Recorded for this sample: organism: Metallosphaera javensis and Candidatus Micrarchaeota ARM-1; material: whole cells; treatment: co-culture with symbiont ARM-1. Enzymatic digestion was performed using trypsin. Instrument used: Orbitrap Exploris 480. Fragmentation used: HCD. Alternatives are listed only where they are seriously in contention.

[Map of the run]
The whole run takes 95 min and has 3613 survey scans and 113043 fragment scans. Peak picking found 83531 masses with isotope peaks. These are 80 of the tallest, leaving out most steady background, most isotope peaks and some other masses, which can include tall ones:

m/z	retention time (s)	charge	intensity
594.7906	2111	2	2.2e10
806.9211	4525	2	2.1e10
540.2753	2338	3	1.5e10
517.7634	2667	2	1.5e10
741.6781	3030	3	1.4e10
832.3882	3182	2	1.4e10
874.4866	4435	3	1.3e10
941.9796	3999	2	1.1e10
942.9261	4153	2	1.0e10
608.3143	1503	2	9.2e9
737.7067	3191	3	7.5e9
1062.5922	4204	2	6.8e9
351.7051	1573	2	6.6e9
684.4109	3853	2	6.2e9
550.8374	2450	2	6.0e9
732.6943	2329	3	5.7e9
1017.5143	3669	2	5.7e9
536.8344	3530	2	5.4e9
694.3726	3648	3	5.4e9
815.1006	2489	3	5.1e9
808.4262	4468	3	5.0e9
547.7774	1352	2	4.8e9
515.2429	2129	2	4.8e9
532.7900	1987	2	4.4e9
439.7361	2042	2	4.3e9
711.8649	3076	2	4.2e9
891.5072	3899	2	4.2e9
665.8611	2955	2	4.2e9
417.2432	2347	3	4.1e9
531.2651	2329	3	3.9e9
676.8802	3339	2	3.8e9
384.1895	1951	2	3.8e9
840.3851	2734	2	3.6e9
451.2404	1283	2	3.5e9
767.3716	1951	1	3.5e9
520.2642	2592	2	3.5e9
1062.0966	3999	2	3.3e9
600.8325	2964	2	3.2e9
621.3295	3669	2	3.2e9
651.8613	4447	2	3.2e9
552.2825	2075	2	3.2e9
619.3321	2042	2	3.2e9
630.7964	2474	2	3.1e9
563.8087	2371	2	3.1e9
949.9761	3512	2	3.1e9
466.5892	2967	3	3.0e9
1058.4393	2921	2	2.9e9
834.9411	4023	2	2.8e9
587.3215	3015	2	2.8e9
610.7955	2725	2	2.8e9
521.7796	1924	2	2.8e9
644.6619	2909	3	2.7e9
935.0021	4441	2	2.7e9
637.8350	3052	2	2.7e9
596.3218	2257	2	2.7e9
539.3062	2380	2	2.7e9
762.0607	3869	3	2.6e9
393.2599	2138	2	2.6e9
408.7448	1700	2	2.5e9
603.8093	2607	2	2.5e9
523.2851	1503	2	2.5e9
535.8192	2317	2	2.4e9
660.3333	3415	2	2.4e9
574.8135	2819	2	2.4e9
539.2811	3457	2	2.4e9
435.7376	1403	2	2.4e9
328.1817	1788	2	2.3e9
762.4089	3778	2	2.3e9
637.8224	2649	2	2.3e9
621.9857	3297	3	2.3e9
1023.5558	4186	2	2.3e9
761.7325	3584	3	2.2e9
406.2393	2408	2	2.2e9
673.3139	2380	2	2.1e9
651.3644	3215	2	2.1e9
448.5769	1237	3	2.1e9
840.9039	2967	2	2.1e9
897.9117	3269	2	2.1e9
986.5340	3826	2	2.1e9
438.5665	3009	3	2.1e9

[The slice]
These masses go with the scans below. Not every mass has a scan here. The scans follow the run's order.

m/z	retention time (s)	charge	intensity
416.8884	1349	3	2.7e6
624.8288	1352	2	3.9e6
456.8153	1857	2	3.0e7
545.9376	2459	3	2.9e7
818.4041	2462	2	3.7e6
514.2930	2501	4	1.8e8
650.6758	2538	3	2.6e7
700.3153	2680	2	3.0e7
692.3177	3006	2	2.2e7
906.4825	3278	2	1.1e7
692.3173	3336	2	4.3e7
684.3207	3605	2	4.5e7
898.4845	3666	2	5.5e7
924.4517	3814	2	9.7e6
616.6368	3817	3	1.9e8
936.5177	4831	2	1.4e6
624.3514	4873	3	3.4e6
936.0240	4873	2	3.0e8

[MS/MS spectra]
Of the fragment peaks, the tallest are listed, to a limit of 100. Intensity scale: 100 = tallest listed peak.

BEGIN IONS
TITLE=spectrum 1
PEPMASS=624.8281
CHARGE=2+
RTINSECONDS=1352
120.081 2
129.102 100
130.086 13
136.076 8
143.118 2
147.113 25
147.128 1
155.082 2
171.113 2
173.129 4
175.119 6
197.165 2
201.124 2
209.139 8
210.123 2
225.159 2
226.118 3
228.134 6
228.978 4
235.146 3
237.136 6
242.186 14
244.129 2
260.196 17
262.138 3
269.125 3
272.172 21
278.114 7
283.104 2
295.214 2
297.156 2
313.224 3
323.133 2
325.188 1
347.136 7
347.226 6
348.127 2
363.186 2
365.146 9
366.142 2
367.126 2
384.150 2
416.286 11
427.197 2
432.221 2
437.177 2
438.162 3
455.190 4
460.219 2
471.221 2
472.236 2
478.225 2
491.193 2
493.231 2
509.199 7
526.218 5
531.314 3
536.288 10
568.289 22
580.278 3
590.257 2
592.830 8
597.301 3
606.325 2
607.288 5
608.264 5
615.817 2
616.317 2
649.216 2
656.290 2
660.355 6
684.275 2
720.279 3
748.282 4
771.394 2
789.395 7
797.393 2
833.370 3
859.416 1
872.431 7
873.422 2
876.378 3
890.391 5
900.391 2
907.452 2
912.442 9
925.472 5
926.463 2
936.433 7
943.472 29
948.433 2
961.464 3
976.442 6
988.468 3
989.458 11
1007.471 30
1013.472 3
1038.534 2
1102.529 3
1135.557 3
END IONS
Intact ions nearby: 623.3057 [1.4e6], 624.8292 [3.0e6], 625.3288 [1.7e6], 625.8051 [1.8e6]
Interpreted peaks: 147.113 (y1) | 260.196 (y2) | 416.286 (y4) | 531.314 (y5) | 660.355 (y6) | 789.395 (y7) | 936.433 (y8) | 1007.471 (y9) | 1135.557 (y10) | 568.289 (y10²⁺) | 242.186 (b2) | 313.224 (b3) | 833.370 (b7) | 890.391 (b8) | 989.458 (b9) | 129.102 (y1-H2O) | 130.086 (y1-NH3) | 771.394 (y7-H2O) | 872.431 (y8-CH4SO) | 943.472 (y9-CH4SO) | 536.288 (y10-CH4SO²⁺) | 225.159 (b2-NH3) | 295.214 (b3-H2O) | 961.464 (a9) | 592.830 (precursor-CH4SO²⁺) | 615.817 (precursor-H2O²⁺) | 616.317 (precursor-NH3²⁺)
Putative peptide: LKAM(+15.99)EEDGVLK
Assignment confidence: 0.99
Competing matches: none close
Probable second peptide in the scan: HVIDAYSTTDK/2 at m/z 625.31, with 237.136 (b2) | 262.138 (y2) | 363.186 (y3) | 900.391 (y8) | 988.468 (b9) | 1013.472 (y9)

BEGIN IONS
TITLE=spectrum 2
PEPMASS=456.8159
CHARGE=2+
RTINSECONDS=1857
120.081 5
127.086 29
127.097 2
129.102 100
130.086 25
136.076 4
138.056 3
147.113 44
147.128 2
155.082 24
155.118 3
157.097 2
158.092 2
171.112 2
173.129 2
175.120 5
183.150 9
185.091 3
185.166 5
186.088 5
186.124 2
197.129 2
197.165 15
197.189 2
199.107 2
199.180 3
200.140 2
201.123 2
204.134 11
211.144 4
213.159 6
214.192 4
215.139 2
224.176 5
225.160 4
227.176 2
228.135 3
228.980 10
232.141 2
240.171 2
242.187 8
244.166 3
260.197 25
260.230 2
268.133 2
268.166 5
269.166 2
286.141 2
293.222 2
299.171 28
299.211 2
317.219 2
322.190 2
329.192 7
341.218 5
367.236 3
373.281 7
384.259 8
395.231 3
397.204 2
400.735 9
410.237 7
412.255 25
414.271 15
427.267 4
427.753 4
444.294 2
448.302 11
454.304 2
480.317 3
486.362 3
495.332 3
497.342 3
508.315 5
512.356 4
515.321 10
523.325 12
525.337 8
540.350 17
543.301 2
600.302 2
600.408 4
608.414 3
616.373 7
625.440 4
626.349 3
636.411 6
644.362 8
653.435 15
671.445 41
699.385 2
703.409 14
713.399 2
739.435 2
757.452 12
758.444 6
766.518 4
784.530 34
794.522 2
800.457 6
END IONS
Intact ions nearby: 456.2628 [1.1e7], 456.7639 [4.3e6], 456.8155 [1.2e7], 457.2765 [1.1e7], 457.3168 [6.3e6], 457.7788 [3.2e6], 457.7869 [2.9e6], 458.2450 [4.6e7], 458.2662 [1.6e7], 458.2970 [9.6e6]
Interpreted peaks: 147.113 (y1) | 260.197 (y2) | 373.281 (y3) | 486.362 (y4) | 600.408 (y5) | 671.445 (y6) | 784.530 (y7) | 242.187 (b2) | 427.267 (b4) | 540.350 (b5) | 653.435 (b6) | 766.518 (b7) | 129.102 (y1-H2O) | 130.086 (y1-NH3) | 384.259 (y7-NH3²⁺) | 224.176 (b2-H2O) | 225.160 (b2-NH3) | 410.237 (b4-NH3) | 523.325 (b5-NH3) | 636.411 (b6-NH3) | 214.192 (a2) | 512.356 (a5) | 625.440 (a6) | 448.302 (precursor-NH3²⁺) | 299.171 (int. LAN) | 341.218 (int. NLI) | 412.255 (int. LANL) | 454.304 (int. NLIL)
Putative peptide: KLANLILK
Assignment confidence: 0.99
Competing matches: none close
Probable second peptide in the scan: GPLETPIGK/2 at m/z 456.26, with 155.082 (b2) | 204.134 (y2) | 268.166 (b3) | 317.219 (y3) | 414.271 (y4) | 515.321 (y5) | 644.362 (y6)

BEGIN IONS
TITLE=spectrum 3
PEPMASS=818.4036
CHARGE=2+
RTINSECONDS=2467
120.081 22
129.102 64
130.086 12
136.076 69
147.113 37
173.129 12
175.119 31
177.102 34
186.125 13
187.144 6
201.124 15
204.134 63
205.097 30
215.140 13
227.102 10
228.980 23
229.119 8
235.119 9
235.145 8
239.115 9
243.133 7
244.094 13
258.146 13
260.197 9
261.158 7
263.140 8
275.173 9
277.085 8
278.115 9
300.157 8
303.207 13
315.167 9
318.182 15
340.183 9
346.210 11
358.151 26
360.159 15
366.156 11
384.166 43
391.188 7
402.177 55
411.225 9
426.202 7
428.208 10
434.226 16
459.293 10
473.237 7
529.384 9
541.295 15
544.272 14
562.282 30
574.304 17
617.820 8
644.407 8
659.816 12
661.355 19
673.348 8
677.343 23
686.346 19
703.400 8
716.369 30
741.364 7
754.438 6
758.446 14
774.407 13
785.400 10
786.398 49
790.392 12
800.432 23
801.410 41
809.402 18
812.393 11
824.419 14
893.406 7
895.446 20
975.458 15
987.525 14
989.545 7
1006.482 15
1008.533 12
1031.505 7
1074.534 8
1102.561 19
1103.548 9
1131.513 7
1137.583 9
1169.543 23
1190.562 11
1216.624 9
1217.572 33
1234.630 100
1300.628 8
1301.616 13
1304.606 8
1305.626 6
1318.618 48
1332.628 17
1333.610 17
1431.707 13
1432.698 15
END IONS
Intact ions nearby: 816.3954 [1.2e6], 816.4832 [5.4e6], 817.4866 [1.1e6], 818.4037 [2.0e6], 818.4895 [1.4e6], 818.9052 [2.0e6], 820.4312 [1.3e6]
Interpreted peaks: 147.113 (y1) | 529.384 (y4) | 644.407 (y5) | 758.446 (y6) | 987.525 (y8) | 1102.561 (y9) | 1217.572 (y10) | 1318.618 (y11) | 659.816 (y11²⁺) | 1431.707 (y12) | 716.369 (y12²⁺) | 205.097 (b2) | 318.182 (b3) | 1333.610 (b12) | 129.102 (y1-H2O) | 130.086 (y1-NH3) | 1300.628 (y11-H2O) | 1301.616 (y11-NH3) | 177.102 (a2) | 809.402 (precursor-H2O²⁺) | 120.081 (imm. F) | 1432.698 (y12+i)
Putative peptide: GFLTDDNDNDIIRK
Assignment confidence: 0.99
Competing matches: none close

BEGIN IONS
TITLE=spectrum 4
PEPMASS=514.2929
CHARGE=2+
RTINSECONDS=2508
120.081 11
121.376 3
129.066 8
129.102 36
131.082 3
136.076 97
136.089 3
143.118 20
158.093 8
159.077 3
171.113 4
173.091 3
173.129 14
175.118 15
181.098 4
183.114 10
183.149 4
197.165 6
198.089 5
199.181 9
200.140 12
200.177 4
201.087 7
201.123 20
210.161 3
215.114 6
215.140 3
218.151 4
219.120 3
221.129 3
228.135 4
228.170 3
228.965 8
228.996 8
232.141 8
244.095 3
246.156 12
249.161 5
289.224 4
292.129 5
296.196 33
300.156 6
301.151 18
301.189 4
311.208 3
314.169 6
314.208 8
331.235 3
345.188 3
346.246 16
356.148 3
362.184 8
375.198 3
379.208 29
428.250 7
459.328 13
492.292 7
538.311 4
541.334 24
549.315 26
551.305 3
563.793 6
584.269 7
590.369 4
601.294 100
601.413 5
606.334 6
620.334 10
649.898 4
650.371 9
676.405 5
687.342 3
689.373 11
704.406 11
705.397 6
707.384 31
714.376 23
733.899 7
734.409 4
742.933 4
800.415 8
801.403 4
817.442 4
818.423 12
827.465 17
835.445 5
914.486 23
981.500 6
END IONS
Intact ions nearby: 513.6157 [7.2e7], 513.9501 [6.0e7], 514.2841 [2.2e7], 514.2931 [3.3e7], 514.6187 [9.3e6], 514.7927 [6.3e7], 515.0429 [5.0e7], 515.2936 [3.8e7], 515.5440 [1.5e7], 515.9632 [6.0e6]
Interpreted peaks: nothing assigned
Putative peptide: none found

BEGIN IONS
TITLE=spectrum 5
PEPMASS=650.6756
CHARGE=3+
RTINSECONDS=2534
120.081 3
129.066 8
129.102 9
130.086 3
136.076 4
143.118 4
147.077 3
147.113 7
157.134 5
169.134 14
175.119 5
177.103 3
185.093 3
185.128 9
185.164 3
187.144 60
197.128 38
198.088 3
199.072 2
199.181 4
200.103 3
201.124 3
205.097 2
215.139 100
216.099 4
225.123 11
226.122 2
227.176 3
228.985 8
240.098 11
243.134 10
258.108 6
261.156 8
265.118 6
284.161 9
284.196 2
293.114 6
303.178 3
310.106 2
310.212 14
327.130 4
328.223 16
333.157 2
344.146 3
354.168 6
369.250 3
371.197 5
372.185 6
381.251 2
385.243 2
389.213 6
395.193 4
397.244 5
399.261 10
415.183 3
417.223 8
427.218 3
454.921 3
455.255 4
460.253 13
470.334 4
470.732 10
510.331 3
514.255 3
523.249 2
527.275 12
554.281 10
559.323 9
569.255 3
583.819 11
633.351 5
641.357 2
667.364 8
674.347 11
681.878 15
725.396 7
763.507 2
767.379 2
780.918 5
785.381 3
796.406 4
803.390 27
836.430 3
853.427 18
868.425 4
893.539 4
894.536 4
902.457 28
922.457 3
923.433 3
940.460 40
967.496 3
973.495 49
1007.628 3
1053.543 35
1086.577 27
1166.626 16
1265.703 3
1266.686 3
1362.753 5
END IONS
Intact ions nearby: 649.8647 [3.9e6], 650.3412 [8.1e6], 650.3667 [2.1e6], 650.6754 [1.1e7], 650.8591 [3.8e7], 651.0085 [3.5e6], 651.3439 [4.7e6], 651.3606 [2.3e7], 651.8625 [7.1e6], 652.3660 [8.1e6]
Interpreted peaks: 175.119 (y1) | 303.178 (y2) | 417.223 (y3) | 554.281 (y4) | 667.364 (y5) | 796.406 (y6) | 853.427 (y7) | 427.218 (y7²⁺) | 940.460 (y8) | 470.732 (y8²⁺) | 1053.543 (y9) | 527.275 (y9²⁺) | 1265.703 (y11) | 633.351 (y11²⁺) | 1362.753 (y12) | 681.878 (y12²⁺) | 725.396 (y13²⁺) | 243.134 (b2) | 922.457 (y8-H2O) | 923.433 (y8-NH3) | 225.123 (b2-H2O) | 354.168 (b3-H2O) | 569.255 (b5-H2O) | 215.139 (a2) | 310.212 (int. PIV) | 397.244 (int. SPIV) | 510.331 (int. PIVLS)
Putative peptide: ELEQSPIVLSGELHNQR picked at isotope +1
Assignment confidence: 0.85
Competing matches: ELEQSPVILSGELHNQR picked at isotope +1 - 0.10
The order of two neighbouring residues is in doubt.

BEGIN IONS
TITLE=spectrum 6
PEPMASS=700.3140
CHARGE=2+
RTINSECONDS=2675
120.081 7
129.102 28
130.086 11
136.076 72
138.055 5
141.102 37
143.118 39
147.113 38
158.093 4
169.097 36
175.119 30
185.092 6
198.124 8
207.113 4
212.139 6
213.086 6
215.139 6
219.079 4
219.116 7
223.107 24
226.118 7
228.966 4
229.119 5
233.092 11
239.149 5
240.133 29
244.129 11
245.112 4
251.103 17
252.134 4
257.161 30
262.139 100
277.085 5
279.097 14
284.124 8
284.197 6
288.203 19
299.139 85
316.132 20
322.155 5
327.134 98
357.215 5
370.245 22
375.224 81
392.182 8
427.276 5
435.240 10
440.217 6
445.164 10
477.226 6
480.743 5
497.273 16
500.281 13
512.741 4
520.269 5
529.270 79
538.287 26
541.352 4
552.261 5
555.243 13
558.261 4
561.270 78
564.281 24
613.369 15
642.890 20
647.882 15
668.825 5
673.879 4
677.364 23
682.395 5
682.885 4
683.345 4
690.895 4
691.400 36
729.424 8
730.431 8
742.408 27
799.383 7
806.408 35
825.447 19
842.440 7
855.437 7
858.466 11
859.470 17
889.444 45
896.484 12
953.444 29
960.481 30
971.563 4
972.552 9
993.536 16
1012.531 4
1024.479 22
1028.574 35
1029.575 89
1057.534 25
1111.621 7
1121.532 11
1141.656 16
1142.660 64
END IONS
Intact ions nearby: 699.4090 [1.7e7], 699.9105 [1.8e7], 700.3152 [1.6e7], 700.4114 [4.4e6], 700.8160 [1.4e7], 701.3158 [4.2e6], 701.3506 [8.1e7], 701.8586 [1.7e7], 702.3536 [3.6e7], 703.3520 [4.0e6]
Interpreted peaks: 175.119 (y1) | 322.155 (y2) | 435.240 (y3) | 564.281 (y4) | 677.364 (y5) | 806.408 (y6) | 953.444 (y7) | 477.226 (y7²⁺) | 1024.479 (y8) | 512.741 (y8²⁺) | 1121.532 (y9) | 561.270 (y9²⁺) | 279.097 (b2) | 158.093 (y1-NH3) | 500.281 (y4-CH4SO) | 613.369 (y5-CH4SO) | 742.408 (y6-CH4SO) | 889.444 (y7-CH4SO) | 960.481 (y8-CH4SO) | 480.743 (y8-CH4SO²⁺) | 1057.534 (y9-CH4SO) | 529.270 (y9-CH4SO²⁺) | 552.261 (y9-H2O²⁺) | 251.103 (a2) | 136.076 (imm. Y)
Putative peptide: YDPAM(+15.99)EIELM(+15.99)R
Assignment confidence: 0.99
Competing matches: none close

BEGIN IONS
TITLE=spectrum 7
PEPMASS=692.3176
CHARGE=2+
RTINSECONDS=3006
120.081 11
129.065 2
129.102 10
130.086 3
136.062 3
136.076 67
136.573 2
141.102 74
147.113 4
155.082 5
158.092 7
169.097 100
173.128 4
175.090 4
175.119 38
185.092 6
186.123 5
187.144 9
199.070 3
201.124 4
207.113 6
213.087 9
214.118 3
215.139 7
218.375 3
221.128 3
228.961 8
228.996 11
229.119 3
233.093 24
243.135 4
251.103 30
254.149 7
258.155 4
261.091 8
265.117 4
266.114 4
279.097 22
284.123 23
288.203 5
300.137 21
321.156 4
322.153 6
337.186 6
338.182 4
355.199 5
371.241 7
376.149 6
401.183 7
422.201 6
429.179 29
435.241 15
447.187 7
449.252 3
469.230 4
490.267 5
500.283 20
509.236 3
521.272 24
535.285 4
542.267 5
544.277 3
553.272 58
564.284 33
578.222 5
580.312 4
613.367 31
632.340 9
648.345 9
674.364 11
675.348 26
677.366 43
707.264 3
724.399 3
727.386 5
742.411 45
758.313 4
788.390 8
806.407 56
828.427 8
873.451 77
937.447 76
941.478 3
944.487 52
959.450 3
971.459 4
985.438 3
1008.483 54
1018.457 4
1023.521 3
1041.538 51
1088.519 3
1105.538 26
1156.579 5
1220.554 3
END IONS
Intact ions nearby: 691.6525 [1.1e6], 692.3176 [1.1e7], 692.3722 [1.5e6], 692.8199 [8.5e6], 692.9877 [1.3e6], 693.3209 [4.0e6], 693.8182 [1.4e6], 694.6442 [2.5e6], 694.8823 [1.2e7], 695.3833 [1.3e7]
Against scan 6, this peptide measures about 15.99 Da lighter. Recurring here: scan 6's b2, y1, y2, y3, y4, y5 and y6. Shifted by that mass, divided by the ion's charge: that scan's y7 to 937.447, y7²⁺ to 469.230, y8 to 1008.483, y9 to 1105.538, y9²⁺ to 553.272.
Interpreted peaks: 175.119 (y1) | 322.153 (y2) | 435.241 (y3) | 564.284 (y4) | 677.366 (y5) | 806.407 (y6) | 937.447 (y7) | 469.230 (y7²⁺) | 1008.483 (y8) | 1105.538 (y9) | 553.272 (y9²⁺) | 1220.554 (y10) | 279.097 (b2) | 376.149 (b3) | 447.187 (b4) | 578.222 (b5) | 707.264 (b6) | 158.092 (y1-NH3) | 258.155 (y2-CH4SO) | 371.241 (y3-CH4SO) | 500.283 (y4-CH4SO) | 613.367 (y5-CH4SO) | 742.411 (y6-CH4SO) | 788.390 (y6-H2O) | 873.451 (y7-CH4SO) | 944.487 (y8-CH4SO) | 1041.538 (y9-CH4SO) | 1088.519 (y9-NH3) | 521.272 (y9-CH4SO²⁺) | 544.277 (y9-H2O²⁺) | 261.091 (b2-H2O) | 429.179 (b4-H2O) | 251.103 (a2) | 141.102 (int. PA-CO) | 169.097 (int. PA) | 185.092 (int. DP-CO) | 213.087 (int. DP) | 215.139 (int. EI-CO) | 243.135 (int. EI) | 284.123 (int. DPA) | 300.137 (int. PAM) | 542.267 (int. PAMEI) | 136.076 (imm. Y)
Putative peptide: YDPAMEIELM(+15.99)R
Assignment confidence: 0.99
Competing matches: none close

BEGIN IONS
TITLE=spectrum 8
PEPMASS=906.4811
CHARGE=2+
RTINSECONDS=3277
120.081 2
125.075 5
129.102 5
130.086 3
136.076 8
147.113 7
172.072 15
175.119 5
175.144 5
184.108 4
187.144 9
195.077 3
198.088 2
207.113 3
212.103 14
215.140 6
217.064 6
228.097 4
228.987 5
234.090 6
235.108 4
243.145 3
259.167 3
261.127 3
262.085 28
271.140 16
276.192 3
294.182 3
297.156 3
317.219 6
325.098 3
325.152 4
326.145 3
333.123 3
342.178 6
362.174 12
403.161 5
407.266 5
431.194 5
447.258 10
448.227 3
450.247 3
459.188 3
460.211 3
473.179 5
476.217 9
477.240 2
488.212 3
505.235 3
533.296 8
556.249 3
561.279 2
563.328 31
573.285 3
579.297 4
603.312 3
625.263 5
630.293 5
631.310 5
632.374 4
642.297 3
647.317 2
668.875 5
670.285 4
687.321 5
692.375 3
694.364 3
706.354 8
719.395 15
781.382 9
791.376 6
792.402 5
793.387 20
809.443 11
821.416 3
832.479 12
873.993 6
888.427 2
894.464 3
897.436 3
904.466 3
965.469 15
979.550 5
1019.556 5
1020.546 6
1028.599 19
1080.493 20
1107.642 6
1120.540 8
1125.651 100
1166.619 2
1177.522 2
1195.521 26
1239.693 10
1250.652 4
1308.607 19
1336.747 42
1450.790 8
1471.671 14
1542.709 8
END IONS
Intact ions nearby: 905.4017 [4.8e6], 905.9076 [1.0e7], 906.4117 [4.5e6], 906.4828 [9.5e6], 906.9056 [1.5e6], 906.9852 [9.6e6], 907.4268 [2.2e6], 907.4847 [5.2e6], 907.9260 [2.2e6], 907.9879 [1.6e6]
Interpreted peaks: 147.113 (y1) | 317.219 (y3) | 1028.599 (y10) | 1125.651 (y11) | 563.328 (y11²⁺) | 1239.693 (y12) | 1336.747 (y13) | 668.875 (y13²⁺) | 1450.790 (y14) | 215.140 (b2) | 362.174 (b3) | 476.217 (b4) | 129.102 (y1-H2O) | 130.086 (y1-NH3) | 1107.642 (y11-H2O) | 459.188 (b4-NH3) | 556.249 (b5-NH3) | 670.285 (b6-NH3) | 187.144 (a2) | 326.145 (int. NPN) | 473.179 (int. M(+15.99)NPN) | 632.374 (int. PNPPII)
Putative peptide: TLM(+15.99)NPNPPIISVSDGLK
Assignment confidence: 0.99
Competing matches: none close

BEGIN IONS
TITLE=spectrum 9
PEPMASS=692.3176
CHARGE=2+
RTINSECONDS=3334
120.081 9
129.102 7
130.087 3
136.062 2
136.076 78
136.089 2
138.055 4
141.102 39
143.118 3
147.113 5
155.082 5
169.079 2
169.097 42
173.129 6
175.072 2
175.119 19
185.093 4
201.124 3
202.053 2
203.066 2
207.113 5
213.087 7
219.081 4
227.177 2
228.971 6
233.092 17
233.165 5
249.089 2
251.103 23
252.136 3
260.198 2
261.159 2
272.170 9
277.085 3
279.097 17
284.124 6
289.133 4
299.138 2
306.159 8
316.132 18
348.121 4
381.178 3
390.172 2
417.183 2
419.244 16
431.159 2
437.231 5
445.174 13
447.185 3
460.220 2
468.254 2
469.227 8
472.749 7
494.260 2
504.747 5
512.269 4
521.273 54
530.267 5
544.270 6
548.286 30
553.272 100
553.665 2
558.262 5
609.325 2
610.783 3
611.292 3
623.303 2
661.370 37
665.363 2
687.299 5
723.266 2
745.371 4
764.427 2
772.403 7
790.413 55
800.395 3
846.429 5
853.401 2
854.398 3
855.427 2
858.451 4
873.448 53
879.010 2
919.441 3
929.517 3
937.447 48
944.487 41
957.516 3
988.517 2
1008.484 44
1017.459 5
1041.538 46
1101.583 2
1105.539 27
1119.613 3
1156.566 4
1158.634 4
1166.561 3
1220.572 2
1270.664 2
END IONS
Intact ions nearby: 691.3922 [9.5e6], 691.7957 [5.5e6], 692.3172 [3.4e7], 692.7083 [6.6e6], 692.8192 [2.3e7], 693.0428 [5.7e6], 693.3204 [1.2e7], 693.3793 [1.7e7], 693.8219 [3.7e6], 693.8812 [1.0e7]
The same precursor as scan 7, but 5 min later. A modification may sit on another residue here, which would move the fragments between the two sites. Shared peaks include scan 7's b4, y1, y7, y7²⁺, y8, y9, y9²⁺ and y10.
Interpreted peaks: 175.119 (y1) | 306.159 (y2) | 419.244 (y3) | 548.286 (y4) | 661.370 (y5) | 790.413 (y6) | 937.447 (y7) | 469.227 (y7²⁺) | 1008.484 (y8) | 504.747 (y8²⁺) | 1105.539 (y9) | 553.272 (y9²⁺) | 1220.572 (y10) | 610.783 (y10²⁺) | 279.097 (b2) | 447.185 (b4) | 723.266 (b6) | 289.133 (y2-NH3) | 772.403 (y6-H2O) | 873.448 (y7-CH4SO) | 919.441 (y7-H2O) | 437.231 (y7-CH4SO²⁺) | 460.220 (y7-H2O²⁺) | 944.487 (y8-CH4SO) | 472.749 (y8-CH4SO²⁺) | 1041.538 (y9-CH4SO) | 521.273 (y9-CH4SO²⁺) | 544.270 (y9-H2O²⁺) | 1156.566 (y10-CH4SO) | 251.103 (a2) | 141.102 (int. PA-CO) | 169.097 (int. PA) | 185.093 (int. DP-CO) | 213.087 (int. DP) | 219.081 (int. AM(+15.99)) | 249.089 (int. M(+15.99)E-CO) | 277.085 (int. M(+15.99)E) | 284.124 (int. DPA) | 316.132 (int. PAM(+15.99)) | 348.121 (int. AM(+15.99)E) | 390.172 (int. M(+15.99)EI) | 431.159 (int. DPAM(+15.99)) | 445.174 (int. PAM(+15.99)E) | 558.262 (int. PAM(+15.99)EI) | 687.299 (int. PAM(+15.99)EIE) | 136.076 (imm. Y)
Putative peptide: YDPAM(+15.99)EIELMR
Assignment confidence: 0.99
Competing matches: none close

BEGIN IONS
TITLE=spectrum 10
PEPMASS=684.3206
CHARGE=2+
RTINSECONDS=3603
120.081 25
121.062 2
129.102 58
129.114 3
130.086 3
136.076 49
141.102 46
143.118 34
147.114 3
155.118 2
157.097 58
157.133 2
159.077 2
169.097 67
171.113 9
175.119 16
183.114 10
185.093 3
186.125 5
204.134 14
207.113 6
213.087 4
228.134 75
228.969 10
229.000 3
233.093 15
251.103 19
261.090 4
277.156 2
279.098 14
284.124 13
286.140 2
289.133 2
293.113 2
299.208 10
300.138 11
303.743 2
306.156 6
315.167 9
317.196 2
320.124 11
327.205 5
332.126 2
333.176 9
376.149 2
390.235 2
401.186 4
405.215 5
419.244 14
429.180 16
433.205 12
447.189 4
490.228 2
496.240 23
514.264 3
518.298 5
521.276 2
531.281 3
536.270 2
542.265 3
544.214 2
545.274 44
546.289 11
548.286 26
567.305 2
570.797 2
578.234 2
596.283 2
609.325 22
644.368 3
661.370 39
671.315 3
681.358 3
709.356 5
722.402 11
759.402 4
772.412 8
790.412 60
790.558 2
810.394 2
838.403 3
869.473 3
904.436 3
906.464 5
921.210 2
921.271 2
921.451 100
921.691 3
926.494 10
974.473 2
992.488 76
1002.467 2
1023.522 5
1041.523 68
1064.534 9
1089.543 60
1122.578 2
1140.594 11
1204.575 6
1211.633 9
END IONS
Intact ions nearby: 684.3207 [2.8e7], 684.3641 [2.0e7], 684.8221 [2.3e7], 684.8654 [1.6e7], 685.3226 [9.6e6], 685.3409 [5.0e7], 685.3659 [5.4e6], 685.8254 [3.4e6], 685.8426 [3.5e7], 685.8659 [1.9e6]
Relative to scan 7, the neutral mass is about 15.99 Da lighter. The peaks in common include that scan's b2, b3, b4, b5 and y1. Shifted by that mass: scan 7's y2 to 306.156, y3 to 419.244, y4 to 548.286, y5 to 661.370, y6 to 790.412.
Interpreted peaks: 175.119 (y1) | 306.156 (y2) | 419.244 (y3) | 548.286 (y4) | 661.370 (y5) | 790.412 (y6) | 921.451 (y7) | 992.488 (y8) | 1089.543 (y9) | 545.274 (y9²⁺) | 1204.575 (y10) | 279.098 (b2) | 376.149 (b3) | 447.189 (b4) | 578.234 (b5) | 289.133 (y2-NH3) | 904.436 (y7-NH3) | 974.473 (y8-H2O) | 536.270 (y9-H2O²⁺) | 261.090 (b2-H2O) | 429.180 (b4-H2O) | 251.103 (a2) | 141.102 (int. PA-CO) | 169.097 (int. PA) | 185.093 (int. DP-CO) | 213.087 (int. DP) | 284.124 (int. DPA) | 300.138 (int. PAM) | 332.126 (int. AME) | 542.265 (int. PAMEI) | 129.114 (imm. R) | 136.076 (imm. Y)
Putative peptide: YDPAMEIELMR
Assignment confidence: 0.99
Competing matches: none close

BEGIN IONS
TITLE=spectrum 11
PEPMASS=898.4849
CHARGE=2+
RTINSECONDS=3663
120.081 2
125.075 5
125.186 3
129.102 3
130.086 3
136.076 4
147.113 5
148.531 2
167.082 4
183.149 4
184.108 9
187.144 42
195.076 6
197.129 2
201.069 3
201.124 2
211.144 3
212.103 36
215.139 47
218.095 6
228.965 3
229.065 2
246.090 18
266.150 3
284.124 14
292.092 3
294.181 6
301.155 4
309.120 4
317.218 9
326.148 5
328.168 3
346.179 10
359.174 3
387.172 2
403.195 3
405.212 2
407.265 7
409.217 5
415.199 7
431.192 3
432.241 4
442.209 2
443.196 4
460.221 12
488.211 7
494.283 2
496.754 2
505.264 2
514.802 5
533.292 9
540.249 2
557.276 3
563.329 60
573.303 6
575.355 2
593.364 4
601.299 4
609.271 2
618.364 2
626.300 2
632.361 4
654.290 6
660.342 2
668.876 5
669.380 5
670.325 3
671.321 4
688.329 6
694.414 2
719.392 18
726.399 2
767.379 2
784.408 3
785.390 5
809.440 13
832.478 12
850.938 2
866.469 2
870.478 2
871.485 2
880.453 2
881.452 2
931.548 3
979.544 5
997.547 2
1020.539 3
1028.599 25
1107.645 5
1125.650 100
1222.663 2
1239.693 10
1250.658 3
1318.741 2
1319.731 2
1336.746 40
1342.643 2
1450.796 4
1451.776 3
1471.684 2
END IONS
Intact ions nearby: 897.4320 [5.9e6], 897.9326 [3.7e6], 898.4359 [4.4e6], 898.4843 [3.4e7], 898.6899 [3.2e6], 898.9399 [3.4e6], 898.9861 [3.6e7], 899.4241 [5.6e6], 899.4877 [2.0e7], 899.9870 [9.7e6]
Compared with scan 8, this peptide measures about 15.99 Da lighter. The peaks in common include scan 8's y3, y10, y11, y11²⁺, y12, y13, y13²⁺ and y14. Moved by the same mass: that scan's b3 to 346.179, b4 to 460.221.
Interpreted peaks: 147.113 (y1) | 317.218 (y3) | 432.241 (y4) | 931.548 (y9) | 1028.599 (y10) | 514.802 (y10²⁺) | 1125.650 (y11) | 563.329 (y11²⁺) | 1239.693 (y12) | 1336.746 (y13) | 668.876 (y13²⁺) | 1450.796 (y14) | 215.139 (b2) | 346.179 (b3) | 460.221 (b4) | 557.276 (b5) | 671.321 (b6) | 129.102 (y1-H2O) | 130.086 (y1-NH3) | 1107.645 (y11-H2O) | 1222.663 (y12-NH3) | 1318.741 (y13-H2O) | 1319.731 (y13-NH3) | 197.129 (b2-H2O) | 328.168 (b3-H2O) | 442.209 (b4-H2O) | 443.196 (b4-NH3) | 540.249 (b5-NH3) | 654.290 (b6-NH3) | 187.144 (a2) | 183.149 (int. PI-CO) | 184.108 (int. NP-CO) | 201.124 (int. IS) | 211.144 (int. PI) | 212.103 (int. NP) | 218.095 (int. MN-CO) | 246.090 (int. MN) | 326.148 (int. NPN) | 359.174 (int. LMN) | 669.380 (y13²⁺+i)
Putative peptide: TLMNPNPPIISVSDGLK
Assignment confidence: 0.99
Competing matches: none close

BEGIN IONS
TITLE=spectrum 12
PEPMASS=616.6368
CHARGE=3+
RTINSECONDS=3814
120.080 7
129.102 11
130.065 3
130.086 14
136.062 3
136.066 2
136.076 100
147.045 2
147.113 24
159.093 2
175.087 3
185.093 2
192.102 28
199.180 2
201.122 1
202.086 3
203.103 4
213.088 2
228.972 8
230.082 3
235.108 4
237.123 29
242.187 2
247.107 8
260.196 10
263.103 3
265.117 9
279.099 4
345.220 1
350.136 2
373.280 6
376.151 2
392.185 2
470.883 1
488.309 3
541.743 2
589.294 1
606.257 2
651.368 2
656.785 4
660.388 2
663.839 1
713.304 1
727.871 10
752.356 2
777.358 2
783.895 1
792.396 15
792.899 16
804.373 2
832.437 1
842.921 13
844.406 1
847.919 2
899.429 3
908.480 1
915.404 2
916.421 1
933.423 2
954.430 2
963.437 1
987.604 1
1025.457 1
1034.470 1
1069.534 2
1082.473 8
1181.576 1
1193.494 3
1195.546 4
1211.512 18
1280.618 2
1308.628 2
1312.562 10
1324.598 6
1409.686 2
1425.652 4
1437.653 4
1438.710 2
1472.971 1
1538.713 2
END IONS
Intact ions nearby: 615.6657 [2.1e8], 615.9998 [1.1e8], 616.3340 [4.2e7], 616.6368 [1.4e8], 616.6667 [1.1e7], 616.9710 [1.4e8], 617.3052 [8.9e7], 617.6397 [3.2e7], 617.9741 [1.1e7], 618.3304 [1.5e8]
Interpreted peaks: 147.113 (y1) | 260.196 (y2) | 373.280 (y3) | 488.309 (y4) | 651.368 (y5) | 908.480 (y7) | 663.839 (y10²⁺) | 727.871 (y12²⁺) | 792.396 (y13²⁺) | 842.921 (y14²⁺) | 265.117 (b2) | 129.102 (y1-H2O) | 130.086 (y1-NH3) | 242.187 (y2-H2O) | 247.107 (b2-H2O) | 376.151 (b3-H2O) | 237.123 (a2) | 235.108 (int. AY) | 279.099 (int. YD) | 350.136 (int. AYD) | 120.080 (imm. F) | 136.076 (imm. Y) | 159.093 (imm. W) | 792.899 (y13²⁺+i)
Putative peptide: YTEGAFRDWAYDLIK
Assignment confidence: 0.99
Competing matches: none close

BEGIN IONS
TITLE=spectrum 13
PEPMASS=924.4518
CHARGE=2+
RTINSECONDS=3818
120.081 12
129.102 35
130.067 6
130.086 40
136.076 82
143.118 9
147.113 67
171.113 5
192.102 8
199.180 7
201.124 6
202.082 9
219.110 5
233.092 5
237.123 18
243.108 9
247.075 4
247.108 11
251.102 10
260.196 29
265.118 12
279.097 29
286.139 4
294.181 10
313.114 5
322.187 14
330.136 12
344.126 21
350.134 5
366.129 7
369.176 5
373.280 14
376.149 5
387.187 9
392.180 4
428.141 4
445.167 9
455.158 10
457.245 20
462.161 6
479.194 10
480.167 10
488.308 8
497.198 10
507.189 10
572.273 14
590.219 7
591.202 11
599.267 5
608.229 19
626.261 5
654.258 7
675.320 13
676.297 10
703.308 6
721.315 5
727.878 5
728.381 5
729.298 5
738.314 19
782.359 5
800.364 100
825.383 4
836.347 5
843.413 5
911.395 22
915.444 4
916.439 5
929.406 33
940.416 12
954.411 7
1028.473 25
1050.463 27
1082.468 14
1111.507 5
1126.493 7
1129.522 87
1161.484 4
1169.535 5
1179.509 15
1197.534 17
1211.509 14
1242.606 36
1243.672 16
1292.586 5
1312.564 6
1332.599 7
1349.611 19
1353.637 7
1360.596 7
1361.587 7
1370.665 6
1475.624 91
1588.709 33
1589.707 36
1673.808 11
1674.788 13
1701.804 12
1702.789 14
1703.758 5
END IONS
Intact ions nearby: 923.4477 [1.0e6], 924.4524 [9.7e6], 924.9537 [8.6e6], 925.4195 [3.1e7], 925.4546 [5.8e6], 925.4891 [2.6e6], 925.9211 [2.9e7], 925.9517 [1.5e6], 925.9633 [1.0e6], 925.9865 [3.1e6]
Same neutral mass as scan 12, at another charge and at about the same time. Shared peaks include that scan's b2, y1, y2, y3, y4 and y12²⁺.
Interpreted peaks: 147.113 (y1) | 260.196 (y2) | 373.280 (y3) | 488.308 (y4) | 727.878 (y12²⁺) | 265.118 (b2) | 825.383 (b7) | 940.416 (b8) | 1126.493 (b9) | 1197.534 (b10) | 599.267 (b10²⁺) | 1360.596 (b11) | 1475.624 (b12) | 738.314 (b12²⁺) | 1588.709 (b13) | 1701.804 (b14) | 129.102 (y1-H2O) | 130.086 (y1-NH3) | 247.108 (b2-H2O) | 376.149 (b3-H2O) | 1179.509 (b10-H2O) | 237.123 (a2) | 1169.535 (a10) | 1332.599 (a11) | 915.444 (precursor-H2O²⁺) | 350.134 (int. AYD) | 392.180 (int. YDL) | 120.081 (imm. F) | 136.076 (imm. Y) | 728.381 (y12²⁺+i) | 1589.707 (b13+i)
Putative peptide: YTEGAFRDWAYDLIK
Assignment confidence: 0.99
Competing matches: none close
Probable second peptide in the scan: YDSNQITVEPMDYFK/2 at m/z 925.42, with 279.097 (b2) | 294.181 (y2) | 366.129 (b3) | 457.245 (y3) | 572.273 (y4) | 608.229 (b5) | 703.308 (y5) | 721.315 (b6) | 800.364 (y6) | 929.406 (y7) | 1028.473 (y8) | 1129.522 (y9) | 1242.606 (y10) | 1370.665 (y11)

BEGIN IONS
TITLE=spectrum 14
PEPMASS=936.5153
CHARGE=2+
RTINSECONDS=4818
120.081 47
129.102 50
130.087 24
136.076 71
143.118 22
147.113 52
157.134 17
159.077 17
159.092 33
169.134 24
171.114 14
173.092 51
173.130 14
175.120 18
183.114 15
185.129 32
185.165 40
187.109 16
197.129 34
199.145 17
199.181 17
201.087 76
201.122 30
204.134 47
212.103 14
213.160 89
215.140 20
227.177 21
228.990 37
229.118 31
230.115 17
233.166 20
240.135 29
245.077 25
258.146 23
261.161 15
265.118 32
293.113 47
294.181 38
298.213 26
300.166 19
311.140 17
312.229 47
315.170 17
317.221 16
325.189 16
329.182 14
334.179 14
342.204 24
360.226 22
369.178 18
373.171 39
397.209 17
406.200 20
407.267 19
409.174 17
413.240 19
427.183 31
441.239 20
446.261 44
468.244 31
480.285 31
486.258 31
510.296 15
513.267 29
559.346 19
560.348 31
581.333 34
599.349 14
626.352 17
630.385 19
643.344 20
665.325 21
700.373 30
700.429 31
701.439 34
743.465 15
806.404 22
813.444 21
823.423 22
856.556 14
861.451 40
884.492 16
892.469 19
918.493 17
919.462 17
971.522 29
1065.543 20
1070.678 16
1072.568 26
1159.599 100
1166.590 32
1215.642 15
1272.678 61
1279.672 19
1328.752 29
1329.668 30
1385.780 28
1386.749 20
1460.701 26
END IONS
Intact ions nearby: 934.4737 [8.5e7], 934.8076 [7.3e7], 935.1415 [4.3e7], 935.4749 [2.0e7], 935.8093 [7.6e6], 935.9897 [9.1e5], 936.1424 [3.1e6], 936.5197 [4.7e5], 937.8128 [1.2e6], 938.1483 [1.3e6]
Interpreted peaks: 147.113 (y1) | 446.261 (y4) | 559.346 (y5) | 630.385 (y6) | 743.465 (y7) | 856.556 (y8) | 1070.678 (y10) | 1328.752 (y12) | 245.077 (b2) | 129.102 (y1-H2O) | 130.087 (y1-NH3) | 427.183 (b4-H2O)
Putative peptide: EDLSVEETILLALN(+0.98)ALK
Assignment confidence: 0.85
Competing matches: none close

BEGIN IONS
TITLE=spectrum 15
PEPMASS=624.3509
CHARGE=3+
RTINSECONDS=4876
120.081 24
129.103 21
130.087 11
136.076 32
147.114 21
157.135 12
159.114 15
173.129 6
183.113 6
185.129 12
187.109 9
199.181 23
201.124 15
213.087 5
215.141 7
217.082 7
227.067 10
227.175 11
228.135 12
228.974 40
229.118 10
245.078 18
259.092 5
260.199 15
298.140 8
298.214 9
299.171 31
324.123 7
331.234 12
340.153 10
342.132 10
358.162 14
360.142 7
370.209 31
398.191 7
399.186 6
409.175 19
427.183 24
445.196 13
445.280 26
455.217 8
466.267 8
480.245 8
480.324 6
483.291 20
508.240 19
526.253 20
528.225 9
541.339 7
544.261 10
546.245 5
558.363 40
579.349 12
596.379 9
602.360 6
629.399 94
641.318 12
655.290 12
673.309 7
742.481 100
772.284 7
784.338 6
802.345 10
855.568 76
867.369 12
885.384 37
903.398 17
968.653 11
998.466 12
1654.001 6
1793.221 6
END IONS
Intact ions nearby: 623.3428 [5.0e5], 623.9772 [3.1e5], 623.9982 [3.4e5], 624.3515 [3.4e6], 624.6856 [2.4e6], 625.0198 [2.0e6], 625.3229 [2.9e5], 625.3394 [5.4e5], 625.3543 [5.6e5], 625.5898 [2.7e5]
Against scan 14, the neutral mass is about 0.99 Da lighter. The peaks in common include scan 14's b2 and y1. Moved by the same mass: scan 14's y4 to 445.280, y5 to 558.363, y6 to 629.399, y7 to 742.481, y8 to 855.568.
Interpreted peaks: 147.114 (y1) | 260.199 (y2) | 331.234 (y3) | 445.280 (y4) | 558.363 (y5) | 629.399 (y6) | 742.481 (y7) | 855.568 (y8) | 968.653 (y9) | 245.078 (b2) | 358.162 (b3) | 445.196 (b4) | 544.261 (b5) | 673.309 (b6) | 802.345 (b7) | 903.398 (b8) | 129.103 (y1-H2O) | 130.087 (y1-NH3) | 541.339 (y5-NH3) | 227.067 (b2-H2O) | 340.153 (b3-H2O) | 427.183 (b4-H2O) | 526.253 (b5-H2O) | 655.290 (b6-H2O) | 784.338 (b7-H2O) | 885.384 (b8-H2O) | 998.466 (b9-H2O) | 217.082 (a2) | 157.135 (int. LA-CO) | 159.114 (int. SV-CO) | 173.129 (int. LS-CO) | 183.113 (int. LS-H2O) | 185.129 (int. LA) | 187.109 (int. SV) | 199.181 (int. IL-CO) | 201.124 (int. LS) | 215.141 (int. TI) | 227.175 (int. IL) | 228.135 (int. LN) | 229.118 (int. DL) | 259.092 (int. EE) | 298.214 (int. LLA) | 299.171 (int. ALN) | 342.132 (int. EET-H2O) | 360.142 (int. EET) | 370.209 (int. ALNA)
Putative peptide: EDLSVEETILLALNALK
Assignment confidence: 0.99
Competing matches: none close

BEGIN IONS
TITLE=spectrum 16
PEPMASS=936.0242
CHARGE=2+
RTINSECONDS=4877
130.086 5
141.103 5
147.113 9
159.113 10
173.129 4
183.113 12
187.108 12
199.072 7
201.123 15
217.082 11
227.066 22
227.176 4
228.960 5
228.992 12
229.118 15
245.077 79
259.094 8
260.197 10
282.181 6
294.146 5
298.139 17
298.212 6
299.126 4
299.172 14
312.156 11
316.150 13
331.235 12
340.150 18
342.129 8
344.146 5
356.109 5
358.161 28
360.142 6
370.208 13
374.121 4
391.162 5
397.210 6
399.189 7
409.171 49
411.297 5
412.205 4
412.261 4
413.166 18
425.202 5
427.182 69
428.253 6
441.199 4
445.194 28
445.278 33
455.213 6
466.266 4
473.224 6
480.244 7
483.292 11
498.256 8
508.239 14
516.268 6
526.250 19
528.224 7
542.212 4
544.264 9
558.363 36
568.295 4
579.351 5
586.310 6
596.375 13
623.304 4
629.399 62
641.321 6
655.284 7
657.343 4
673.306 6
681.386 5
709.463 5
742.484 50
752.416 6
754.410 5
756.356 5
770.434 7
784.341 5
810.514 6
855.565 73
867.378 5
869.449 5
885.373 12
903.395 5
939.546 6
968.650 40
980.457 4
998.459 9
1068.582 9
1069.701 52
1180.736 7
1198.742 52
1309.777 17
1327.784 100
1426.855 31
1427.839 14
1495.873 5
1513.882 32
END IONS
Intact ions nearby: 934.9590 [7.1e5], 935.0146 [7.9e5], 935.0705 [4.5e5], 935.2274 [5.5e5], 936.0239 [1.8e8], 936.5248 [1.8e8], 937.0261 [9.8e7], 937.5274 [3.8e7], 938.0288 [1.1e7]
Same neutral mass as scan 15, in a different charge state and at about the same time. Shared peaks include scan 15's y2, y3, y4, y5, y6, y7, y8 and y9.
Interpreted peaks: 147.113 (y1) | 260.197 (y2) | 331.235 (y3) | 445.278 (y4) | 558.363 (y5) | 629.399 (y6) | 742.484 (y7) | 855.565 (y8) | 968.650 (y9) | 1069.701 (y10) | 1198.742 (y11) | 1327.784 (y12) | 1426.855 (y13) | 1513.882 (y14) | 245.077 (b2) | 358.161 (b3) | 445.194 (b4) | 544.264 (b5) | 673.306 (b6) | 903.395 (b8) | 130.086 (y1-NH3) | 428.253 (y4-NH3) | 1180.736 (y11-H2O) | 1309.777 (y12-H2O) | 1495.873 (y14-H2O) | 227.066 (b2-H2O) | 340.150 (b3-H2O) | 427.182 (b4-H2O) | 526.250 (b5-H2O) | 784.341 (b7-H2O) | 217.082 (a2) | 516.268 (a5) | 159.113 (int. SV-CO) | 173.129 (int. LS-CO) | 183.113 (int. LS-H2O) | 187.108 (int. SV) | 201.123 (int. LS) | 227.176 (int. IL) | 229.118 (int. DL) | 259.094 (int. EE) | 298.139 (int. DLS-H2O) | 298.212 (int. LLA) | 299.172 (int. ALN) | 316.150 (int. DLS) | 342.129 (int. EET-H2O) | 360.142 (int. EET) | 370.208 (int. ALNA) | 411.297 (int. ILLA) | 473.224 (int. EETI)
Putative peptide: EDLSVEETILLALNALK
Assignment confidence: 0.99
Competing matches: none close

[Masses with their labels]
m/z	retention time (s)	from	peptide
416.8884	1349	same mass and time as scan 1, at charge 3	LKAM(+15.99)EEDGVLK
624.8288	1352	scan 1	LKAM(+15.99)EEDGVLK
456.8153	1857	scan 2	KLANLILK
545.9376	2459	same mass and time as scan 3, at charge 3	GFLTDDNDNDIIRK
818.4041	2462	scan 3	GFLTDDNDNDIIRK
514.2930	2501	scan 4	unknown
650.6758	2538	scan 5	ELEQSPIVLSGELHNQR picked at isotope +1
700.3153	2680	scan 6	YDPAM(+15.99)EIELM(+15.99)R
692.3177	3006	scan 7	YDPAMEIELM(+15.99)R
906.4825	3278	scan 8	TLM(+15.99)NPNPPIISVSDGLK
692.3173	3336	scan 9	YDPAM(+15.99)EIELMR
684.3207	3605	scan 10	YDPAMEIELMR
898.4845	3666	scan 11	TLMNPNPPIISVSDGLK
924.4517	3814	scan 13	YTEGAFRDWAYDLIK
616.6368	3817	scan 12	YTEGAFRDWAYDLIK
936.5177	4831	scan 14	EDLSVEETILLALN(+0.98)ALK
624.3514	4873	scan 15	EDLSVEETILLALNALK
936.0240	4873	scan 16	EDLSVEETILLALNALK